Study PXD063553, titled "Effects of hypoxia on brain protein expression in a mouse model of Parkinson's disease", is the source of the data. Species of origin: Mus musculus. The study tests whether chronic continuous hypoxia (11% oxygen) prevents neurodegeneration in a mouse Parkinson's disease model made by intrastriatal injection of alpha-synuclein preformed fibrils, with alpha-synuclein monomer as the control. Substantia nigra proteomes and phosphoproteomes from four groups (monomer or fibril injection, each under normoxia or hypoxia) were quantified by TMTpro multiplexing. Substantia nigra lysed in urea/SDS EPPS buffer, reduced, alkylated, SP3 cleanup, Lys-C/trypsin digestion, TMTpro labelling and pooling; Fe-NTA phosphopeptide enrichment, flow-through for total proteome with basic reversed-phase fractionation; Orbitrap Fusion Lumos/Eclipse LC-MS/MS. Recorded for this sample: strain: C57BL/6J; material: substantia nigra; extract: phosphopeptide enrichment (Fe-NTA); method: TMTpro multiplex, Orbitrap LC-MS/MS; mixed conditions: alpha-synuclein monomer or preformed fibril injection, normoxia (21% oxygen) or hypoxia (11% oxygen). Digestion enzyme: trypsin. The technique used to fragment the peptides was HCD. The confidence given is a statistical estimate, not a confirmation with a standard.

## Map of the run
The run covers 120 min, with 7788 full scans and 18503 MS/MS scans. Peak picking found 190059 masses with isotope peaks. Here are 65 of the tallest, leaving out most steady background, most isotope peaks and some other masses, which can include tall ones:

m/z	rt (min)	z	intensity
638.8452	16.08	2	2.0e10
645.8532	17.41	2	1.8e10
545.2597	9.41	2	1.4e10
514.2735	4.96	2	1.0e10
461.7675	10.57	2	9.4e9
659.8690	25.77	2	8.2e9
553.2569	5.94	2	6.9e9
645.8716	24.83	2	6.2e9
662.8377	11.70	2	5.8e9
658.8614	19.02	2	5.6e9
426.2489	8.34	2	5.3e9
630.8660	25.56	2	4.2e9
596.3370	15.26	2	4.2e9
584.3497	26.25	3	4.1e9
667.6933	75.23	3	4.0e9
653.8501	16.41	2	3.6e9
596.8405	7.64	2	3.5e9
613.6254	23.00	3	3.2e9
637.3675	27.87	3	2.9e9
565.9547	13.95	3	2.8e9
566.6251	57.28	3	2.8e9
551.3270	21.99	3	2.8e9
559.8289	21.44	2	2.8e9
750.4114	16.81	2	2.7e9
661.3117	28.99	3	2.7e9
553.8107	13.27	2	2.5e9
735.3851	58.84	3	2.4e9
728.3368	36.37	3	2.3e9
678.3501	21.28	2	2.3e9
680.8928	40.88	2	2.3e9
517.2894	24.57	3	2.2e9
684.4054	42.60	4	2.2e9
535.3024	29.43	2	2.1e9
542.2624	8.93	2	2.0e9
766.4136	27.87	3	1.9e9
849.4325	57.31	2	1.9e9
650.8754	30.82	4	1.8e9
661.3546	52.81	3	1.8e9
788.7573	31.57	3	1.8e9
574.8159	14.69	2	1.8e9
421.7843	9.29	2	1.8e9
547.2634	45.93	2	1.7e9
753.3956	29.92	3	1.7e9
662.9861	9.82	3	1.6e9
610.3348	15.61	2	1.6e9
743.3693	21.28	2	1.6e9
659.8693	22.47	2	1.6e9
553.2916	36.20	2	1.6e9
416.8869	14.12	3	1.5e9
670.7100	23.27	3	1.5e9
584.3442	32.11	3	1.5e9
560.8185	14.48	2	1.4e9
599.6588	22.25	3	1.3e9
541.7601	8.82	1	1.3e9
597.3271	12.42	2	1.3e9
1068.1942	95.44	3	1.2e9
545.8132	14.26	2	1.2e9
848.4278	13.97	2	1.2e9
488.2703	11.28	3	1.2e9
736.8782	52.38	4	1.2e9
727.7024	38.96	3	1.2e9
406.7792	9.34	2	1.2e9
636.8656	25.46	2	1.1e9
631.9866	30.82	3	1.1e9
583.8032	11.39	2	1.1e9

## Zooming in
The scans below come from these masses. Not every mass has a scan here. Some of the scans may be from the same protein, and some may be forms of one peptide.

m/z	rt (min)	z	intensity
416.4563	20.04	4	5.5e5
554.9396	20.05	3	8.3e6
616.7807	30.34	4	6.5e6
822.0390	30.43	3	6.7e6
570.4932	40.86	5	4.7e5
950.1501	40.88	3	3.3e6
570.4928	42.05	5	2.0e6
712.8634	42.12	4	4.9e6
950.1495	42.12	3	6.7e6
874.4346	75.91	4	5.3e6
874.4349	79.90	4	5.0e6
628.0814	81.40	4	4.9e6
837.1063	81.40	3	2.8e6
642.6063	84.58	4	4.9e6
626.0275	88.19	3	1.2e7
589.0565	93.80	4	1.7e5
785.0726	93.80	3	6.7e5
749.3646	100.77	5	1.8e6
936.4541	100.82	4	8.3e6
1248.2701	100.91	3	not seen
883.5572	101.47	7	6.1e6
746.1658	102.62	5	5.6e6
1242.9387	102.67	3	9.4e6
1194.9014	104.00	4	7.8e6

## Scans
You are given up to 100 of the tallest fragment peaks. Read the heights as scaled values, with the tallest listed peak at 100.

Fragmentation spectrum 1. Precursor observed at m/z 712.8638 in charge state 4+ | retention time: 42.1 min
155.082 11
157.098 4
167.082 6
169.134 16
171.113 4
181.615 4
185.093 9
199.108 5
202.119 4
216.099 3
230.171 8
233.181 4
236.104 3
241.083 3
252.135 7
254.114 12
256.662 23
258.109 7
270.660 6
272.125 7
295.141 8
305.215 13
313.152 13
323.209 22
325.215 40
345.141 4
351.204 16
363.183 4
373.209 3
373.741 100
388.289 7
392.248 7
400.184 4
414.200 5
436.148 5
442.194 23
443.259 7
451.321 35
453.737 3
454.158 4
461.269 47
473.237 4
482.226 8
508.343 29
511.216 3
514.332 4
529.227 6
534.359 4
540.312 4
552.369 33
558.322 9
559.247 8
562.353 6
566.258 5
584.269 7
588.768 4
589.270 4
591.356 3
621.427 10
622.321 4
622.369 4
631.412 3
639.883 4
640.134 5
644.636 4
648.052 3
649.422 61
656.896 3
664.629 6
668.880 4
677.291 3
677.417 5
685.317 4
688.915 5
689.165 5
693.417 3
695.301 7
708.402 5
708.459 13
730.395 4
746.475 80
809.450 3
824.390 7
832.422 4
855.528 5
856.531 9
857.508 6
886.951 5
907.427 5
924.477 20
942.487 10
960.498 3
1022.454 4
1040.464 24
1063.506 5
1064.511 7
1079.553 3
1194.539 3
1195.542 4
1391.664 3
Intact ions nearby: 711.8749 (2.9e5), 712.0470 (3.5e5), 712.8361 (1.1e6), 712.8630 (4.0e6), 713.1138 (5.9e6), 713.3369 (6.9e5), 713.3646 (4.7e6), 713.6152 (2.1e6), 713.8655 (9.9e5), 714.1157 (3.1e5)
Proposed peptide: (+304.21)-SS(+79.97)PPATDPGPVPSSPSQEPPTK(+304.21)
Confidence: 90%
Source protein: UBX domain-containing protein 1 (Ubxn1, Q922Y1)
Fragment annotation: 155.082: int(PG); 157.098: int(PS-CO); 167.082: int(PS-H2O); 171.113: int(PT-CO); 185.093: int(PS); 199.108: int(PT); 216.099: int(SQ); 252.135: int(PGP); 254.114: int(PSS-H2O); 258.109: int(QE); 272.125: int(PSS); 295.141: int(PSQ-H2O); 305.215: tag ion; 313.152: int(PSQ); 325.215: y3++; 345.141: int(SQE); 351.204: int(PGPV); 373.741: y4++; 392.248: b1; 400.184: int(SPSQ); 442.194: int(PSQE); 451.321: y1; 461.269: b2-H3PO4; 482.226: int(PPATD); 534.359: y2-H2O; 552.369: y2; 558.322: b3-H3PO4; 559.247: b2; 584.269: int(PSSPSQ); 631.412: y3-H2O; 649.422: y3; 746.475: y4; 824.390: b5; 857.508: y5-H2O; 907.427: b6-H2O; 942.487: b7-H3PO4; 1022.454: b7-H2O; 1040.464: b7; 1194.539: b9; 1195.542: b9 13C

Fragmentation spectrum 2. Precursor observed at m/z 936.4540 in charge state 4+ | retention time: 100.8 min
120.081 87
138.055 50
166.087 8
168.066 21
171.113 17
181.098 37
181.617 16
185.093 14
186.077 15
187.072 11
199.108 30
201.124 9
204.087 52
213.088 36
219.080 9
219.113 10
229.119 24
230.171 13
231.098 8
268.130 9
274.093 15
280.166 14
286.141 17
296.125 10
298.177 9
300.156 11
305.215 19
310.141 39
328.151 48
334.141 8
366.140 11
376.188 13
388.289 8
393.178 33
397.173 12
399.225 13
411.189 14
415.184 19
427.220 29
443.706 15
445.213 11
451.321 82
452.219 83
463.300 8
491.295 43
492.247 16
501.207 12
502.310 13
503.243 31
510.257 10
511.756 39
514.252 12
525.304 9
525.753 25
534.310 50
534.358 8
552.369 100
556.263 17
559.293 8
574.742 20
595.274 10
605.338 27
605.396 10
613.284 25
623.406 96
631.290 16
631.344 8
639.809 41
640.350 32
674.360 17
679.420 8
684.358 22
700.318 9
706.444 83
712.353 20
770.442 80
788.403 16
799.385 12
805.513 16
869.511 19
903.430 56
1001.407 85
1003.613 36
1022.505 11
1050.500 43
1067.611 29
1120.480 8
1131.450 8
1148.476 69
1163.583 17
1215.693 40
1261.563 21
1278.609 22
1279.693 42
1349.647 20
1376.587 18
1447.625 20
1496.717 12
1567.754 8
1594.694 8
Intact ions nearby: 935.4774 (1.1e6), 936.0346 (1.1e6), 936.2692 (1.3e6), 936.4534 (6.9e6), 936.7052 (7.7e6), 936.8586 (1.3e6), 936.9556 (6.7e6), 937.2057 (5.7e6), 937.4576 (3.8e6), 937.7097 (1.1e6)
Proposed peptide: (+304.21)-WNS(+79.97)NDFIDAFASPTEVEGVPDPTVM(+15.99)ATK(+304.21)
Confidence: 99%
Source protein: Membrane-associated phosphatidylinositol transfer protein 1 (Pitpnm1, O35954)
Fragment annotation: 120.081: immonium F; 171.113: int(PT-CO); 181.098: int(PT-H2O); 185.093: int(SP); 187.072: int(DA); 199.108: int(PT); 201.124: int(TV); 213.088: int(PD); 219.080: int(M(+15.99)A); 219.113: int(AF); 229.119: int(ID); 231.098: int(TE); 268.130: int(SPT-H2O); 280.166: int(PTV-H2O); 286.141: int(SPT); 298.177: int(PTV); 300.156: int(IDA); 305.215: tag ion; 310.141: int(PDP); 328.151: int(PTE); 334.141: int(DAF); 376.188: int(DFI); 411.189: int(PDPT); 415.184: int(SPTE); 427.220: int(PTEV); 445.213: int(PTVM(+15.99)); 451.321: y1; 463.300: a1; 491.295: b1; 502.310: y7-CH4SO++; 510.257: int(PDPTV); 525.304: y7-H2O++; 534.310: y7++; 534.358: y2-H2O; 552.369: y2; 556.263: int(PTEVE); 605.338: b2; 605.396: y3-H2O; 613.284: int(PTEVEG); 623.406: y3; 631.344: y9-H2O++; 640.350: y9++; 674.360: b3-H3PO4; 706.444: y4-CH4SO; 770.442: y4; 788.403: b4-H3PO4; 805.513: y5-CH4SO; 869.511: y5; 903.430: b5-H3PO4; 1001.407: b5; 1003.613: y7-CH4SO; 1050.500: b6-H3PO4; 1067.611: y7; 1120.480: a6; 1131.450: b6-NH3; 1148.476: b6; 1163.583: b7-H3PO4; 1215.693: y9-CH4SO; 1261.563: b7; 1278.609: b8-H3PO4; 1279.693: y9; 1349.647: b9-H3PO4; 1376.587: b8; 1447.625: b9; 1496.717: b10-H3PO4; 1567.754: b11-H3PO4; 1594.694: b10

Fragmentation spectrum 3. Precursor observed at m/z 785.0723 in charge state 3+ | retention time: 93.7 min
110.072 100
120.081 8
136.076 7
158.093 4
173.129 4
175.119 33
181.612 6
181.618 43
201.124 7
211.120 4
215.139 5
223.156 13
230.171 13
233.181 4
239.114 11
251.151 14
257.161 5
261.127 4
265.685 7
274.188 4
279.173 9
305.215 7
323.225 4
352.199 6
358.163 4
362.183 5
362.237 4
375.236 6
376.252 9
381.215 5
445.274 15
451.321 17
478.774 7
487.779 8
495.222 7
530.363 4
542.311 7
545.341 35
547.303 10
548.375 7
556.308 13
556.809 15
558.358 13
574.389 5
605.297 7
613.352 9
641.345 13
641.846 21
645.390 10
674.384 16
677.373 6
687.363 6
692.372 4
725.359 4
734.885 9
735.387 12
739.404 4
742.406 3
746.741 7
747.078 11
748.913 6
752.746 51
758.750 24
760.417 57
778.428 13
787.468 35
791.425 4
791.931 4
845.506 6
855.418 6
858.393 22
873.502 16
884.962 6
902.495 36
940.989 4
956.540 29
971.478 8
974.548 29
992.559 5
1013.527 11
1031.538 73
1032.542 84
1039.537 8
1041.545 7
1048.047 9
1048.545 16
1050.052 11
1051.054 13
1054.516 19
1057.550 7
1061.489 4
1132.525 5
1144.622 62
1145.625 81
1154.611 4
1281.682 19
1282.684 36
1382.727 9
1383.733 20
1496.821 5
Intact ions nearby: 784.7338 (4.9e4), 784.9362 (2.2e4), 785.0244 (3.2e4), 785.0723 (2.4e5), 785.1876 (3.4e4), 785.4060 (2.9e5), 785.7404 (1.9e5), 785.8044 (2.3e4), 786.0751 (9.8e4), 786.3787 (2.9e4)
Proposed peptide: (+304.21)-AS(+79.97)LSDLTHLEDIEGLTVR
Confidence: 95%
Source protein: E3 ubiquitin-protein ligase rififylin (Rffl, Q6ZQM0)
Fragment annotation: 110.072: immonium H; 158.093: y1-NH3; 173.129: int(LS-CO); 175.119: y1; 201.124: int(LS); 211.120: int(TH-CO); 215.139: int(LT); 223.156: int(HL-CO); 239.114: int(TH); 251.151: int(HL); 257.161: y2-NH3; 274.188: y2; 305.215: tag ion; 352.199: int(LTH); 358.163: int(LED); 375.236: y3; 376.252: b1; 445.274: b2-H3PO4; 495.222: int(HLED); 545.341: y5; 556.308: b8-H3PO4++; 556.809: b8-H3PO4++ 13C; 558.358: b3-H3PO4; 605.297: b8++; 641.345: y11++; 645.390: b4-H3PO4; 674.384: y6; 677.373: b10-H3PO4++; 725.359: b4-H2O; 734.885: b11-H3PO4++; 735.387: b11-H3PO4++ 13C; 739.404: y13-H2O++; 760.417: b5-H3PO4; 787.468: y7; 791.425: b12-H3PO4++; 791.931: b12-H3PO4++ 13C; 858.393: b5; 873.502: b6-H3PO4; 902.495: y8; 971.478: b6; 974.548: b7-H3PO4; 1013.527: y9-H2O; 1031.538: y9; 1032.542: y9 13C; 1054.516: b7-H2O; 1144.622: y10; 1145.625: y10 13C; 1281.682: y11; 1382.727: y12

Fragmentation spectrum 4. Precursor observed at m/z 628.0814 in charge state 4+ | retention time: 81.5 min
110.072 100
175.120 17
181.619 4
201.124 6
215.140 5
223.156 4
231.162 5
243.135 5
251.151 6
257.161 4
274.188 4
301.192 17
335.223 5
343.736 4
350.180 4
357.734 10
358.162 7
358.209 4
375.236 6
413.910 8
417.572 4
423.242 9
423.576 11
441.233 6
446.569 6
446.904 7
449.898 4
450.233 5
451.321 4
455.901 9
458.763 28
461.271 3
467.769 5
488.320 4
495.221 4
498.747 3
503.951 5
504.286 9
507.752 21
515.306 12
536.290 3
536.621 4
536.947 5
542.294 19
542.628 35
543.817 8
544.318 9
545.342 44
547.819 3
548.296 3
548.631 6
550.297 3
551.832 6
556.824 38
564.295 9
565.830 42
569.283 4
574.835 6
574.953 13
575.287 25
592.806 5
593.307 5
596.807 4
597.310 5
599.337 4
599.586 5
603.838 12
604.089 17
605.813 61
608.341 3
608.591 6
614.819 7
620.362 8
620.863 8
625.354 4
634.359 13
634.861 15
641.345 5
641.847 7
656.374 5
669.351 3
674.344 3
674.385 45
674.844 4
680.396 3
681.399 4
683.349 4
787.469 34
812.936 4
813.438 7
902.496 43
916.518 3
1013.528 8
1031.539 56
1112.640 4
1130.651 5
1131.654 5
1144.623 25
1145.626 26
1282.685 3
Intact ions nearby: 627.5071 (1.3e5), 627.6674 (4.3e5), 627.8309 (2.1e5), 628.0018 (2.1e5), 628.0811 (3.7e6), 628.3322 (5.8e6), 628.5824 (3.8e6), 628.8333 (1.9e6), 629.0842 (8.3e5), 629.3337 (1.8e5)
Against scan 3, the neutral mass is about 156.10 Da heavier. Shared peaks include scan 3's y3, y5, y6, y7, y8, y9, y10 and y11++. Shifted by that mass, divided by the ion's charge: scan 3's b8++ to 683.349 (b9++ here).
Proposed peptide: (+304.21)-RAS(+79.97)LSDLTHLEDIEGLTVR
Confidence: 99%
Source protein: E3 ubiquitin-protein ligase rififylin (Rffl, Q6ZQM0)
Fragment annotation: 110.072: immonium H; 175.120: y1; 201.124: int(LS); 215.140: int(LT); 223.156: int(HL-CO); 231.162: b1++; 243.135: int(LE); 251.151: int(HL); 257.161: y2-NH3; 274.188: y2; 301.192: b3-H3PO4++; 350.180: b3++; 357.734: b4-H3PO4++; 358.162: int(LED); 358.209: y3-NH3; 375.236: y3; 441.233: b5-H2O++; 455.901: b9+++; 458.763: b6-H3PO4++; 488.320: y4; 495.221: int(HLED); 498.747: b6-H2O++; 507.752: b6++; 515.306: b7-H3PO4++; 545.342: y5; 564.295: b7++; 565.830: b8-H3PO4++; 574.953: b12+++; 575.287: b12+++ 13C; 605.813: b8-H2O++; 614.819: b8++; 634.359: b9-H3PO4++; 634.861: b9-H3PO4++ 13C; 641.345: y11++; 641.847: y11++ 13C; 656.374: y6-H2O; 674.344: b9-H2O++; 674.385: y6; 674.844: b9-H2O++ 13C; 683.349: b9++; 787.469: y7; 812.936: b12-H3PO4++; 902.496: y8; 916.518: b6-H3PO4; 1013.528: y9-H2O; 1031.539: y9; 1130.651: b8-H3PO4; 1131.654: b8-H3PO4 13C; 1144.623: y10; 1145.626: y10 13C

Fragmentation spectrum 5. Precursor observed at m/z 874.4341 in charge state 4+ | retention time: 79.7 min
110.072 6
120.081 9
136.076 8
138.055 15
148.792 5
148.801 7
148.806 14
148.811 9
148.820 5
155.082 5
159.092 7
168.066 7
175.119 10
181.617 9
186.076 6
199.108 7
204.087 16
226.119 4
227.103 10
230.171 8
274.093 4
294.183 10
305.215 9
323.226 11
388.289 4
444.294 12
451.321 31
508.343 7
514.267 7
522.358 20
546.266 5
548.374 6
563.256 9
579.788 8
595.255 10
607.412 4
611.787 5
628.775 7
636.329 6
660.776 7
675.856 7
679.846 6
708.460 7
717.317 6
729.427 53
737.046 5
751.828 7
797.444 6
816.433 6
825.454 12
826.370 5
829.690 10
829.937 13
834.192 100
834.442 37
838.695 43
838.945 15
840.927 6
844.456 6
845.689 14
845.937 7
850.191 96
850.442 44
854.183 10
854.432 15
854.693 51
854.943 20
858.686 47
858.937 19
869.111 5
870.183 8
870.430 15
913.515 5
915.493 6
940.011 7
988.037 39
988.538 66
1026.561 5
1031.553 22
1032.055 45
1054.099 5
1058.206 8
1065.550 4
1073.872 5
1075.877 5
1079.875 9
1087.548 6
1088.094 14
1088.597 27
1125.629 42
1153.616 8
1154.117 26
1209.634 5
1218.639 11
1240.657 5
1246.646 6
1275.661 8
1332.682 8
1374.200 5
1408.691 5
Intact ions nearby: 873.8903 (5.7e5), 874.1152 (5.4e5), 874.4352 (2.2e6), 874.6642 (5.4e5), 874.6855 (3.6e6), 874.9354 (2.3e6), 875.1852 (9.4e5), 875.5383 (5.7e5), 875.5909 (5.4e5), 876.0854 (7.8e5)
Proposed peptide: (+304.21)-RGS(+79.97)M(+15.99)NNEMLSPEVGPVRDPLADGVEVLGR
Confidence: 98%
Source protein: Membrane-associated phosphatidylinositol transfer protein 1 (Pitpnm1, O35954)
Fragment annotation: 175.119: y1; 294.183: b3-H3PO4++; 305.215: tag ion; 444.294: y4; 546.266: b7-H3PO4++; 595.255: b7++; 611.787: b8-H3PO4++; 660.776: b8++; 717.317: b9++; 729.427: y7; 751.828: b10-H2O++; 825.454: y16++; 844.456: y8; 850.442: y24+++; 870.183: parent-NH3++++; 870.430: parent-NH3++++ 13C; 915.493: y9; 988.037: y19++; 988.538: y19++ 13C; 1031.553: y20++; 1032.055: y20++ 13C; 1088.094: y21++; 1088.597: y21++ 13C; 1125.629: y11; 1153.616: y22++; 1209.634: y23-NH3++; 1240.657: y12

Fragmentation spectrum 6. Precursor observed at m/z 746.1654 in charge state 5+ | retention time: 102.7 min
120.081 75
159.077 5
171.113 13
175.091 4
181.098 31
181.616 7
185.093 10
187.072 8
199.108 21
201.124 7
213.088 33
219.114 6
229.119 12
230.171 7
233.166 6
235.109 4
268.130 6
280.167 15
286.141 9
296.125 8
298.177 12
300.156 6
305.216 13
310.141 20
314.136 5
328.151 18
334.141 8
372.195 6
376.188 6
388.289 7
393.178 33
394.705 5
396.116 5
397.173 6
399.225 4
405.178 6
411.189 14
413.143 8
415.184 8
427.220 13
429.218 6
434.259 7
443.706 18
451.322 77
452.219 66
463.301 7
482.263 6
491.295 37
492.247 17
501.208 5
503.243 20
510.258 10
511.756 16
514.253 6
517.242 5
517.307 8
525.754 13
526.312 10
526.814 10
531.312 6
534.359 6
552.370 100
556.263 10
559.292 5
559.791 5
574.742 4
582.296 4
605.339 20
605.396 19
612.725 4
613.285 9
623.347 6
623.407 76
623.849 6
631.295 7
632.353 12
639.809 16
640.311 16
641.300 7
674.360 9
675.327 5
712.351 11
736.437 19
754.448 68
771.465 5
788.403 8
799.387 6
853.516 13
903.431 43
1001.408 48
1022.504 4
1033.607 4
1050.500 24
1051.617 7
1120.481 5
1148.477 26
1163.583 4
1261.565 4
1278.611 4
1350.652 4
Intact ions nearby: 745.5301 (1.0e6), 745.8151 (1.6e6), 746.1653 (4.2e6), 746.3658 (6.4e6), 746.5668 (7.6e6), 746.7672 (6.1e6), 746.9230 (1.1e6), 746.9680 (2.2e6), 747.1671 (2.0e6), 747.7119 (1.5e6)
Against scan 2, the neutral mass is about 16.00 Da lighter. The peaks in common include scan 2's b1, b2, b5, b6, b7, y1, y2 and y3. Shifted by that mass, divided by the ion's charge: scan 2's y4 to 754.448, y5 to 853.516, y7 to 1051.617, y7++ to 526.312, y9++ to 632.353.
Proposed peptide: (+304.21)-WNS(+79.97)NDFIDAFASPTEVEGVPDPTVMATK(+304.21)
Confidence: 99%
Source protein: Membrane-associated phosphatidylinositol transfer protein 1 (Pitpnm1, O35954)
Fragment annotation: 120.081: immonium F; 159.077: int(AS); 171.113: int(PT-CO); 181.098: int(PT-H2O); 185.093: int(SP); 187.072: int(DA); 199.108: int(PT); 201.124: int(TV); 213.088: int(PD); 219.114: int(AF); 229.119: int(ID); 268.130: int(SPT-H2O); 280.167: int(PTV-H2O); 286.141: int(SPT); 296.125: int(DPT-H2O); 298.177: int(PTV); 300.156: int(IDA); 305.216: tag ion; 310.141: int(PDP); 314.136: int(DPT); 328.151: int(PTE); 334.141: int(DAF); 376.188: int(DFI); 405.178: int(DAFA); 411.189: int(PDPT); 415.184: int(SPTE); 427.220: int(PTEV); 429.218: int(PTVM); 451.322: y1; 463.301: a1; 491.295: b1; 510.258: int(PDPTV); 517.307: y7-H2O++; 526.312: y7++; 526.814: y7++ 13C; 534.359: y2-H2O; 552.370: y2; 556.263: int(PTEVE); 605.339: b2; 605.396: y3-H2O; 613.285: int(PTEVEG); 623.347: y9-H2O++; 623.407: y3; 623.849: y9-H2O++ 13C; 632.353: y9++; 641.300: int(PDPTVM); 674.360: b3-H3PO4; 736.437: y4-H2O; 754.448: y4; 788.403: b4-H3PO4; 853.516: y5; 903.431: b5-H3PO4; 1001.408: b5; 1033.607: y7-H2O; 1050.500: b6-H3PO4; 1051.617: y7; 1120.481: a6; 1148.477: b6; 1163.583: b7-H3PO4; 1261.565: b7; 1278.611: b8-H3PO4

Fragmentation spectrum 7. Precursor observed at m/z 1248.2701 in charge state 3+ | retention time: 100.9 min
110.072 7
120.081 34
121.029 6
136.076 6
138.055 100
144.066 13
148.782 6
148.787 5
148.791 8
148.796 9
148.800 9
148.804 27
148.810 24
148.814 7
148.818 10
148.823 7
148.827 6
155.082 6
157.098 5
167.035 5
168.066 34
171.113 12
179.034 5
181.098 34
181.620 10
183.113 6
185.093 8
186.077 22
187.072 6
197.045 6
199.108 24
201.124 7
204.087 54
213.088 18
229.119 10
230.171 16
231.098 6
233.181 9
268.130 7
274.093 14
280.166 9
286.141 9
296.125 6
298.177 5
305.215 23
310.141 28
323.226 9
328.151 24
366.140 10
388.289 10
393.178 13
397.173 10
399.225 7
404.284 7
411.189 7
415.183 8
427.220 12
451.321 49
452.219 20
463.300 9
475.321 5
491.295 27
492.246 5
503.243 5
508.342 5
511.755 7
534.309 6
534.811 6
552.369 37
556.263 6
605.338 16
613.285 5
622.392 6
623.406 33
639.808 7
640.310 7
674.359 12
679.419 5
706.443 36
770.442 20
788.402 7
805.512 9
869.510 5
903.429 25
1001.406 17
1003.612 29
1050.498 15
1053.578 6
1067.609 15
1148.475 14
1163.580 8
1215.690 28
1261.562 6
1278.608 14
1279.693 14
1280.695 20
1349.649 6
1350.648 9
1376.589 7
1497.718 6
The same neutral mass as scan 2, at another charge and at about the same time. Shared peaks include scan 2's y1, y2, y3, y4, y5, y7, y7++ and y9.
Proposed peptide: (+304.21)-WNS(+79.97)NDFIDAFASPTEVEGVPDPTVM(+15.99)ATK(+304.21)
Confidence: 99%
Source protein: Membrane-associated phosphatidylinositol transfer protein 1 (Pitpnm1, O35954)
Fragment annotation: 120.081: immonium F; 268.130: int(SPT-H2O); 280.166: int(PTV-H2O); 286.141: int(SPT); 298.177: int(PTV); 305.215: tag ion; 310.141: int(PDP); 328.151: int(PTE); 411.189: int(PDPT); 415.183: int(SPTE); 427.220: int(PTEV); 451.321: y1; 463.300: a1; 491.295: b1; 534.309: y7++; 534.811: y7++ 13C; 552.369: y2; 556.263: int(PTEVE); 605.338: b2; 613.285: int(PTEVEG); 623.406: y3; 674.359: b3-H3PO4; 706.443: y4-CH4SO; 770.442: y4; 788.402: b4-H3PO4; 805.512: y5-CH4SO; 869.510: y5; 903.429: b5-H3PO4; 1001.406: b5; 1003.612: y7-CH4SO; 1050.498: b6-H3PO4; 1067.609: y7; 1148.475: b6; 1163.580: b7-H3PO4; 1215.690: y9-CH4SO; 1261.562: b7; 1278.608: b8-H3PO4; 1279.693: y9; 1280.695: y9 13C; 1349.649: b9-H3PO4; 1350.648: b9-H3PO4 13C; 1376.589: b8

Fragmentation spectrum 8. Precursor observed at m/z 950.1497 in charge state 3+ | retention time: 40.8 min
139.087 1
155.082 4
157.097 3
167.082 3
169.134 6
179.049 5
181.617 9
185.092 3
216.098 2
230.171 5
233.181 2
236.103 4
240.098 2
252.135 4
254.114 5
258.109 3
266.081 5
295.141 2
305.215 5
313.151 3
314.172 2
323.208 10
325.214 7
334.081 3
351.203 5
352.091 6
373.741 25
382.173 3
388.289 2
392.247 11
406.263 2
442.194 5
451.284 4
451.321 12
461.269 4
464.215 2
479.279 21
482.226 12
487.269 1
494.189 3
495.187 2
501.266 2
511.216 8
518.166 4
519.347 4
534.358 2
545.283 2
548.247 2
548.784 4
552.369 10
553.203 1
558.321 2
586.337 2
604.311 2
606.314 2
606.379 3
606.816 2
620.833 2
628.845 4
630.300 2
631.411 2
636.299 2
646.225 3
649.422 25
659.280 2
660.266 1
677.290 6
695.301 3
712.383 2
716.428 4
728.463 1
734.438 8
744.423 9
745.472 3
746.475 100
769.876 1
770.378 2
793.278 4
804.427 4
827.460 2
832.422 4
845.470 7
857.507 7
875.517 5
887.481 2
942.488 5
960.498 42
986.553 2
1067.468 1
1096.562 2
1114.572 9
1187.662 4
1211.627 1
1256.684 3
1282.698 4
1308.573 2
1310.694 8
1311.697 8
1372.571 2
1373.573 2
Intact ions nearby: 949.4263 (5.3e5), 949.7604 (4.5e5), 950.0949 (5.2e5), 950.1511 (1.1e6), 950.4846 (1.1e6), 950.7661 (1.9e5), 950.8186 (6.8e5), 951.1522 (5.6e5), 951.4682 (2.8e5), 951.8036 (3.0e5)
Same neutral mass as scan 1, at another charge. A modification may sit on another residue here, which would move the fragments between the two sites. Recurring here: that scan's b1, y1, y2, y3, y3++, y4 and y4++.
Proposed peptide: (+304.21)-SSPPATDPGPVPSS(+79.97)PSQEPPTK(+304.21)
Confidence: 95%
Source protein: UBX domain-containing protein 1 (Ubxn1, Q922Y1)
Fragment annotation: 155.082: int(PG); 157.097: int(SP-CO); 167.082: int(SP-H2O); 185.092: int(SP); 216.098: int(SQ); 240.098: int(QE-H2O); 252.135: int(PGP); 258.109: int(QE); 295.141: int(PSQ-H2O); 305.215: tag ion; 313.151: int(PSQ); 325.214: y3++; 334.081: int(PSS(+79.97)-H2O); 351.203: int(PGPV); 352.091: int(PSS(+79.97)); 373.741: y4++; 392.247: b1; 442.194: int(PSQE); 451.284: a2; 451.321: y1; 461.269: b2-H2O; 479.279: b2; 482.226: int(PPATD); 534.358: y2-H2O; 552.369: y2; 558.321: b3-H2O; 628.845: y9-H3PO4++; 631.411: y3-H2O; 636.299: int(PSQEPP); 649.422: y3; 716.428: a5; 728.463: y4-H2O; 744.423: b5; 746.475: y4; 769.876: y11++; 770.378: y11++ 13C; 827.460: b6-H2O; 845.470: b6; 857.507: y5-H2O; 875.517: y5; 942.488: b7-H2O; 960.498: b7; 986.553: y6-NH3; 1096.562: b9-H2O; 1114.572: b9; 1187.662: y8; 1211.627: b10; 1256.684: y9-H3PO4; 1282.698: a11; 1310.694: b11; 1311.697: b11 13C

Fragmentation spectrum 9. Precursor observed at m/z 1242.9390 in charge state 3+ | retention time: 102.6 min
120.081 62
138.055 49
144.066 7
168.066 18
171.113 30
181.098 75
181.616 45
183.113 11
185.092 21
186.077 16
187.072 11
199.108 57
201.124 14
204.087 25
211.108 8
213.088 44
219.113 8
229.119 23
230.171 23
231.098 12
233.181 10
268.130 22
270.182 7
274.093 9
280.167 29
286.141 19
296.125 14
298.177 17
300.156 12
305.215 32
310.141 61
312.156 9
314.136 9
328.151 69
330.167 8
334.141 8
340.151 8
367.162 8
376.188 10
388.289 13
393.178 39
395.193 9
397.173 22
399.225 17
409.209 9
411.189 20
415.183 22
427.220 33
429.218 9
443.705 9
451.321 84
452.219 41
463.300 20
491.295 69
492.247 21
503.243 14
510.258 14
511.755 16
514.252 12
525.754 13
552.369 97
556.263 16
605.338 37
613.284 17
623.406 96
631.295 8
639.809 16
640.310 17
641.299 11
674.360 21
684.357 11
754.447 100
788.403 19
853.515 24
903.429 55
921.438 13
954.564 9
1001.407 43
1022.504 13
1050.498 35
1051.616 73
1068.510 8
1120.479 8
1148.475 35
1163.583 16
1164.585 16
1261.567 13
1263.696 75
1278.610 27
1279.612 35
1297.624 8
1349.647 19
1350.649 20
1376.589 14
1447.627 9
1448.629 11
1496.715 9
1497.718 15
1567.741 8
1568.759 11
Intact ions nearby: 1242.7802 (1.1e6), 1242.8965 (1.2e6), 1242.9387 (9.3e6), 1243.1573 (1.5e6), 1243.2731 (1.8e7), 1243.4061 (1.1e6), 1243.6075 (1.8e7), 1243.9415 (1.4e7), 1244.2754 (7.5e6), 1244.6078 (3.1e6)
Same neutral mass as scan 6, at another charge and at about the same time. Shared peaks include that scan's b6, b7, y1, y2, y3, y4, y5 and y7.
Proposed peptide: (+304.21)-WNS(+79.97)NDFIDAFASPTEVEGVPDPTVMATK(+304.21)
Confidence: 99%
Source protein: Membrane-associated phosphatidylinositol transfer protein 1 (Pitpnm1, O35954)
Fragment annotation: 120.081: immonium F; 171.113: int(PT-CO); 181.098: int(PT-H2O); 183.113: int(TV-H2O); 185.092: int(SP); 187.072: int(DA); 199.108: int(PT); 201.124: int(TV); 213.088: int(PD); 219.113: int(AF); 229.119: int(ID); 231.098: int(TE); 268.130: int(SPT-H2O); 280.167: int(PTV-H2O); 286.141: int(SPT); 296.125: int(DPT-H2O); 298.177: int(PTV); 300.156: int(IDA); 305.215: tag ion; 310.141: int(PDP); 312.156: int(VPD); 314.136: int(DPT); 328.151: int(PTE); 330.167: int(TEV); 334.141: int(DAF); 376.188: int(DFI); 409.209: int(VPDP); 411.189: int(PDPT); 415.183: int(SPTE); 427.220: int(PTEV); 429.218: int(PTVM); 451.321: y1; 463.300: a1; 491.295: b1; 510.258: int(PDPTV); 552.369: y2; 556.263: int(PTEVE); 605.338: b2; 613.284: int(PTEVEG); 623.406: y3; 641.299: int(PDPTVM); 674.360: b3-H3PO4; 754.447: y4; 788.403: b4-H3PO4; 853.515: y5; 903.429: b5-H3PO4; 954.564: y6; 1001.407: b5; 1050.498: b6-H3PO4; 1051.616: y7; 1120.479: a6; 1148.475: b6; 1163.583: b7-H3PO4; 1164.585: b7-H3PO4 13C; 1261.567: b7; 1263.696: y9; 1278.610: b8-H3PO4; 1279.612: b8-H3PO4 13C; 1349.647: b9-H3PO4; 1350.649: b9-H3PO4 13C; 1376.589: b8; 1447.627: b9; 1448.629: b9 13C; 1496.715: b10-H3PO4; 1497.718: b10-H3PO4 13C; 1567.741: b11-H3PO4

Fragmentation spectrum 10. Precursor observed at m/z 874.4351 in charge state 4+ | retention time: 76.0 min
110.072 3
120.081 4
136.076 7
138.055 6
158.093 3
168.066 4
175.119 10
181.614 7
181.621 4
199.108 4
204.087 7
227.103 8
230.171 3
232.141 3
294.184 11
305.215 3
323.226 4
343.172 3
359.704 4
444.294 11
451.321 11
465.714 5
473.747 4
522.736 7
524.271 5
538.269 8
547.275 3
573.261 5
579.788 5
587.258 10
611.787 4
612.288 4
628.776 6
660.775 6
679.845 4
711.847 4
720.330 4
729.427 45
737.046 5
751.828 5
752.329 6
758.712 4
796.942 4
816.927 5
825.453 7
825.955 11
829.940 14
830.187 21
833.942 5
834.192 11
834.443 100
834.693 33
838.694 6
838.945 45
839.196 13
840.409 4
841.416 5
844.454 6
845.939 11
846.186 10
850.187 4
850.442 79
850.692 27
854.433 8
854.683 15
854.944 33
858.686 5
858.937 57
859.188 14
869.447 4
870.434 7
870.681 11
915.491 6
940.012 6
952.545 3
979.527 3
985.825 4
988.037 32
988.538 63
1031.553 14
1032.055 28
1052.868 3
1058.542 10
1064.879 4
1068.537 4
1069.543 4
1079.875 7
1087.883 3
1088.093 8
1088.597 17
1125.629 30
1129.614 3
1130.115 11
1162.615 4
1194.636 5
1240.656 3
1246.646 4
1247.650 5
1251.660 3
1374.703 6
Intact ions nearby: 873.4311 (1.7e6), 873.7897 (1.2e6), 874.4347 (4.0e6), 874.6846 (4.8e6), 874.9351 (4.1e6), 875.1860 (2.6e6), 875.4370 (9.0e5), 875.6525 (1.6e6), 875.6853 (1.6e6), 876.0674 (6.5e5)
Same precursor as scan 5, but 4 min earlier. A modification may sit on another residue here, which would move the fragments between the two sites. Recurring here: scan 5's y8, y9, y11, y12, y16++, y19++, y20++ and y21++.
Proposed peptide: (+304.21)-RGS(+79.97)MNNEM(+15.99)LSPEVGPVRDPLADGVEVLGR
Confidence: 99%
Source protein: Membrane-associated phosphatidylinositol transfer protein 1 (Pitpnm1, O35954)
Fragment annotation: 158.093: y1-NH3; 175.119: y1; 232.141: y2; 294.184: b3-H3PO4++; 305.215: tag ion; 343.172: b3++; 359.704: b4-H3PO4++; 444.294: y4; 465.714: b5++; 473.747: b6-H3PO4++; 522.736: b6++; 538.269: b7-H3PO4++; 587.258: b7++; 611.787: b8-H3PO4++; 612.288: b8-H3PO4++ 13C; 660.775: b8++; 711.847: b10-H3PO4++; 729.427: y7; 751.828: b10-H2O++; 752.329: b10-H2O++ 13C; 796.942: y15++; 825.453: y16++; 825.955: y16++ 13C; 844.454: y8; 915.491: y9; 979.527: y19-NH3++; 988.037: y19++; 988.538: y19++ 13C; 1031.553: y20++; 1032.055: y20++ 13C; 1088.093: y21++; 1088.597: y21++ 13C; 1125.629: y11; 1240.656: y12

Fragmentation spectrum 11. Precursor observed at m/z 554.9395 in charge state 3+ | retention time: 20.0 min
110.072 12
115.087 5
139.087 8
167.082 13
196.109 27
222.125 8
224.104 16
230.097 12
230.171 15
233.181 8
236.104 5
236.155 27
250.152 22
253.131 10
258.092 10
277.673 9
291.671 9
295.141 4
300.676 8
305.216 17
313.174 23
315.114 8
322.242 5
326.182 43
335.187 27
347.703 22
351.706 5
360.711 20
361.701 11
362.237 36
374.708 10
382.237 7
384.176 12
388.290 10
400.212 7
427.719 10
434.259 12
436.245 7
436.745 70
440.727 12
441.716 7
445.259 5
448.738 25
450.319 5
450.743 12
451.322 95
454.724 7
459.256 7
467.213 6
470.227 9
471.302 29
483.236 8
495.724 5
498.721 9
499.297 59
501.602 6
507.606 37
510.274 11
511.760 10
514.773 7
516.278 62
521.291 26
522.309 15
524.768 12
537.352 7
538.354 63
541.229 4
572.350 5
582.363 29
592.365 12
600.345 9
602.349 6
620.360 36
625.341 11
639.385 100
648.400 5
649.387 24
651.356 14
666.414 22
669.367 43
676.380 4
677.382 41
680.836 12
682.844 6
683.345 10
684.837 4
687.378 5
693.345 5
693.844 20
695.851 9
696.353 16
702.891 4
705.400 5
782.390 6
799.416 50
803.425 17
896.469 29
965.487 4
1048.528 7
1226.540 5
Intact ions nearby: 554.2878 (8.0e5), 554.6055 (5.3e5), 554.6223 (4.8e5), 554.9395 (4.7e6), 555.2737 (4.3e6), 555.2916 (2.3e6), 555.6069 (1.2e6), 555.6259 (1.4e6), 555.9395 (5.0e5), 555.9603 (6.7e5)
Proposed peptide: (+304.21)-GHTS(+79.97)PC(+57.02)GMK(+304.21)
Confidence: 98%
Source protein: Sodium-driven chloride bicarbonate exchanger (Slc4a10, Q5DTL9)
Fragment annotation: 110.072: immonium H; 250.152: b2++; 291.671: b3-H2O++; 300.676: b3++; 305.216: tag ion; 315.114: int(PC(+57.02)G); 335.187: b4-H3PO4++; 362.237: b1; 384.176: b4++; 400.212: y4++; 448.738: y5++; 451.322: y1; 471.302: a2; 499.297: b2; 541.229: b7++; 572.350: a3; 582.363: y2; 600.345: b3; 639.385: y3; 669.367: b4-H3PO4; 782.390: y4-NH3; 799.416: y4; 896.469: y5; 965.487: y6-H3PO4

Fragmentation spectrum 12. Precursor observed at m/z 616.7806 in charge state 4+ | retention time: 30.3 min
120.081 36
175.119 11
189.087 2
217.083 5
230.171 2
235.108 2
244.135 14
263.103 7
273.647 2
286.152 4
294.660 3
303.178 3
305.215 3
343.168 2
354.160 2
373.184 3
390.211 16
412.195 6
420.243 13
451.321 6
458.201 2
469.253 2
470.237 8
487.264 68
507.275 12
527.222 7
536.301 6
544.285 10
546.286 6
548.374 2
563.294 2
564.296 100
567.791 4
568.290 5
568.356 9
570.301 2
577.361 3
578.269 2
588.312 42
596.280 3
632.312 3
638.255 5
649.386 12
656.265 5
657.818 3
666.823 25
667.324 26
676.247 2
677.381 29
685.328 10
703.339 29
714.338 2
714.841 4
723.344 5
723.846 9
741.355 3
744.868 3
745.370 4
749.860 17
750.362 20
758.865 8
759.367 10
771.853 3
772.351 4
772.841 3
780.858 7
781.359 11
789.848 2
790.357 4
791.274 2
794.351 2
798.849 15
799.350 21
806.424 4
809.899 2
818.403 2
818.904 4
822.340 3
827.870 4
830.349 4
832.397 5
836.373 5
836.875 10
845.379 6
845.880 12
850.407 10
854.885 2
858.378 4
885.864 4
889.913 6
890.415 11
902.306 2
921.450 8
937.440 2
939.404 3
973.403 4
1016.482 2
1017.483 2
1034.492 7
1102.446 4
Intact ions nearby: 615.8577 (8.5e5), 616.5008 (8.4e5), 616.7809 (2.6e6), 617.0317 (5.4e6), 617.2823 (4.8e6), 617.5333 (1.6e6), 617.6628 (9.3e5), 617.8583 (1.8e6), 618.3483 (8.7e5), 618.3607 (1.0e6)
Proposed peptide: (+304.21)-DSGLEDGRES(+79.97)PSFDTPSQR
Confidence: 99%
Source protein: Sodium-driven chloride bicarbonate exchanger (Slc4a10, Q5DTL9)
Fragment annotation: 120.081: immonium F; 175.119: y1; 189.087: int(DT-CO); 217.083: int(DT); 235.108: int(SF); 244.135: y4++; 263.103: int(FD); 286.152: y2-NH3; 294.660: y5++; 303.178: y2; 305.215: tag ion; 343.168: y6-H2O++; 373.184: y3-NH3; 390.211: y3; 420.243: b1; 458.201: int(EDGR); 469.253: y4-H2O; 470.237: y4-NH3; 487.264: y4; 507.275: b2; 536.301: a3; 546.286: b3-H2O; 564.296: b3; 567.791: b8++; 568.290: b8++ 13C; 570.301: y5-H2O; 588.312: y5; 632.312: b9++; 649.386: a4; 666.823: b10-H3PO4++; 667.324: b10-H3PO4++ 13C; 677.381: b4; 685.328: y6-H2O; 703.339: y6; 723.344: y13-H3PO4++; 723.846: y13-H3PO4++ 13C; 758.865: b12-H3PO4++; 759.367: b12-H3PO4++ 13C; 780.858: y14-H3PO4++; 781.359: y14-H3PO4++ 13C; 798.849: b12-H2O++; 799.350: b12-H2O++ 13C; 806.424: b5; 832.397: y7-H2O; 845.379: y15-H3PO4++; 850.407: y7; 889.913: b14-H3PO4++; 890.415: b14-H3PO4++ 13C; 921.450: b6; 937.440: y8; 1016.482: y9-H2O; 1017.483: y9-H2O 13C; 1034.492: y9

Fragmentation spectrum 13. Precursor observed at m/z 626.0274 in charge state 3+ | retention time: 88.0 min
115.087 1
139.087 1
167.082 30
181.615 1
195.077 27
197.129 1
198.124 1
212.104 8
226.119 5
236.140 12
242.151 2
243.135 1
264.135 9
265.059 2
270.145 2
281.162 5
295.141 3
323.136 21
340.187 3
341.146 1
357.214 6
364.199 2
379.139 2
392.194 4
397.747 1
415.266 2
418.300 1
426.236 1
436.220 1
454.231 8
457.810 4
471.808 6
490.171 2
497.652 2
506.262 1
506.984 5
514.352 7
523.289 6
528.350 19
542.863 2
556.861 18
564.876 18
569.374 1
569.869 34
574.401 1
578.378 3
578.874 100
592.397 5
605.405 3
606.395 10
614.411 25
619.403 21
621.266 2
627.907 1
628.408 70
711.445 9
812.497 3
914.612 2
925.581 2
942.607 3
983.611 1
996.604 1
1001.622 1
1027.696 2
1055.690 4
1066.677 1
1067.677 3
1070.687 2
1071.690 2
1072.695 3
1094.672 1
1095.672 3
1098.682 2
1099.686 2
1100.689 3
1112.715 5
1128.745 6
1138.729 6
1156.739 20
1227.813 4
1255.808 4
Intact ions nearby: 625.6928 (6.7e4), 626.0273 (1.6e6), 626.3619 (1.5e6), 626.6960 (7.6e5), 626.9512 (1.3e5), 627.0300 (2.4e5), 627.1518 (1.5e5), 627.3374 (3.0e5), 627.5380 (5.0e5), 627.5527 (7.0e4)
Proposed peptide: (+304.21)-IRPTGLLTVPS(+79.97)PQI
Confidence: 99%
Source protein: TBC domain-containing protein kinase-like protein (Tbck, Q8BM85)
Fragment annotation: 197.129: int(VP); 198.124: int(PQ-CO); 226.119: int(PQ); 242.151: y2-H2O; 243.135: y2-NH3; 265.059: int(PS(+79.97)); 340.187: y3-NH3; 357.214: y3; 415.266: b5++; 418.300: b1; 426.236: y4-H3PO4; 471.808: b6++; 490.171: int(PS(+79.97)PQ); 523.289: y5-H3PO4; 528.350: b7++; 569.869: b8-H2O++; 574.401: b2; 578.874: b8++; 619.403: b9-H2O++; 621.266: y5; 628.408: b9++; 711.445: b11-H3PO4++; 812.497: b5-NH3; 914.612: a6; 925.581: b6-NH3; 942.607: b6; 1027.696: a7; 1055.690: b7; 1128.745: a8; 1138.729: b8-H2O; 1156.739: b8; 1227.813: a9; 1255.808: b9

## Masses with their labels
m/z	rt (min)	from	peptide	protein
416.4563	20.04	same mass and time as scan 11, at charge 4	(+304.21)-GHTS(+79.97)PC(+57.02)GMK(+304.21)	Slc4a10
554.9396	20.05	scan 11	(+304.21)-GHTS(+79.97)PC(+57.02)GMK(+304.21)	Slc4a10
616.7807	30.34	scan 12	(+304.21)-DSGLEDGRES(+79.97)PSFDTPSQR	Slc4a10
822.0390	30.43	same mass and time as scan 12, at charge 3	(+304.21)-DSGLEDGRES(+79.97)PSFDTPSQR	Slc4a10
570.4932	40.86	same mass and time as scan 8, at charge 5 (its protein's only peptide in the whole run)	(+304.21)-SSPPATDPGPVPSS(+79.97)PSQEPPTK(+304.21)	Ubxn1 (rests on one peptide)
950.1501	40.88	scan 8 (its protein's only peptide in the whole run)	(+304.21)-SSPPATDPGPVPSS(+79.97)PSQEPPTK(+304.21)	Ubxn1 (rests on one peptide)
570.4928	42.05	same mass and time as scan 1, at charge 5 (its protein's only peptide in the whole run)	(+304.21)-SS(+79.97)PPATDPGPVPSSPSQEPPTK(+304.21)	Ubxn1 (rests on one peptide)
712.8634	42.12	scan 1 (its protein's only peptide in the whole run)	(+304.21)-SS(+79.97)PPATDPGPVPSSPSQEPPTK(+304.21)	Ubxn1 (rests on one peptide)
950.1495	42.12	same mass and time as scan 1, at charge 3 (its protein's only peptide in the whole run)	(+304.21)-SS(+79.97)PPATDPGPVPSSPSQEPPTK(+304.21)	Ubxn1 (rests on one peptide)
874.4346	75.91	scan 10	(+304.21)-RGS(+79.97)MNNEM(+15.99)LSPEVGPVRDPLADGVEVLGR	Pitpnm1
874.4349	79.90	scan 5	(+304.21)-RGS(+79.97)M(+15.99)NNEMLSPEVGPVRDPLADGVEVLGR	Pitpnm1
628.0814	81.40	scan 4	(+304.21)-RAS(+79.97)LSDLTHLEDIEGLTVR	Rffl
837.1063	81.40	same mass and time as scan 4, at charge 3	(+304.21)-RAS(+79.97)LSDLTHLEDIEGLTVR	Rffl
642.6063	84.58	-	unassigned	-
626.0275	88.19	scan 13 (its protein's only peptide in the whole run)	(+304.21)-IRPTGLLTVPS(+79.97)PQI	Tbck (rests on one peptide)
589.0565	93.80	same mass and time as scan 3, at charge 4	(+304.21)-AS(+79.97)LSDLTHLEDIEGLTVR	Rffl
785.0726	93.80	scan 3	(+304.21)-AS(+79.97)LSDLTHLEDIEGLTVR	Rffl
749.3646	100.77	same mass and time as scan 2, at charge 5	(+304.21)-WNS(+79.97)NDFIDAFASPTEVEGVPDPTVM(+15.99)ATK(+304.21)	Pitpnm1
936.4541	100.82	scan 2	(+304.21)-WNS(+79.97)NDFIDAFASPTEVEGVPDPTVM(+15.99)ATK(+304.21)	Pitpnm1
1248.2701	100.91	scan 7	(+304.21)-WNS(+79.97)NDFIDAFASPTEVEGVPDPTVM(+15.99)ATK(+304.21)	Pitpnm1
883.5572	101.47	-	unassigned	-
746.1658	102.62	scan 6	(+304.21)-WNS(+79.97)NDFIDAFASPTEVEGVPDPTVMATK(+304.21)	Pitpnm1
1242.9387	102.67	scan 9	(+304.21)-WNS(+79.97)NDFIDAFASPTEVEGVPDPTVMATK(+304.21)	Pitpnm1
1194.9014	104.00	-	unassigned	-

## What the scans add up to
- Scans 2, 5, 6, 7, 9 and 10: 2 peptides of Membrane-associated phosphatidylinositol transfer protein 1 (Pitpnm1, O35954). These scans cover residues 371-398 and 591-619 of its 1243 residues.
- Scans 3 and 4: 2 peptides of E3 ubiquitin-protein ligase rififylin (Rffl, Q6ZQM0). These scans cover residues 252-270 of its 377 residues.
- Scans 11 and 12: 2 peptides of Sodium-driven chloride bicarbonate exchanger (Slc4a10, Q5DTL9). These scans cover residues 80-98 and 294-302 of its 1118 residues.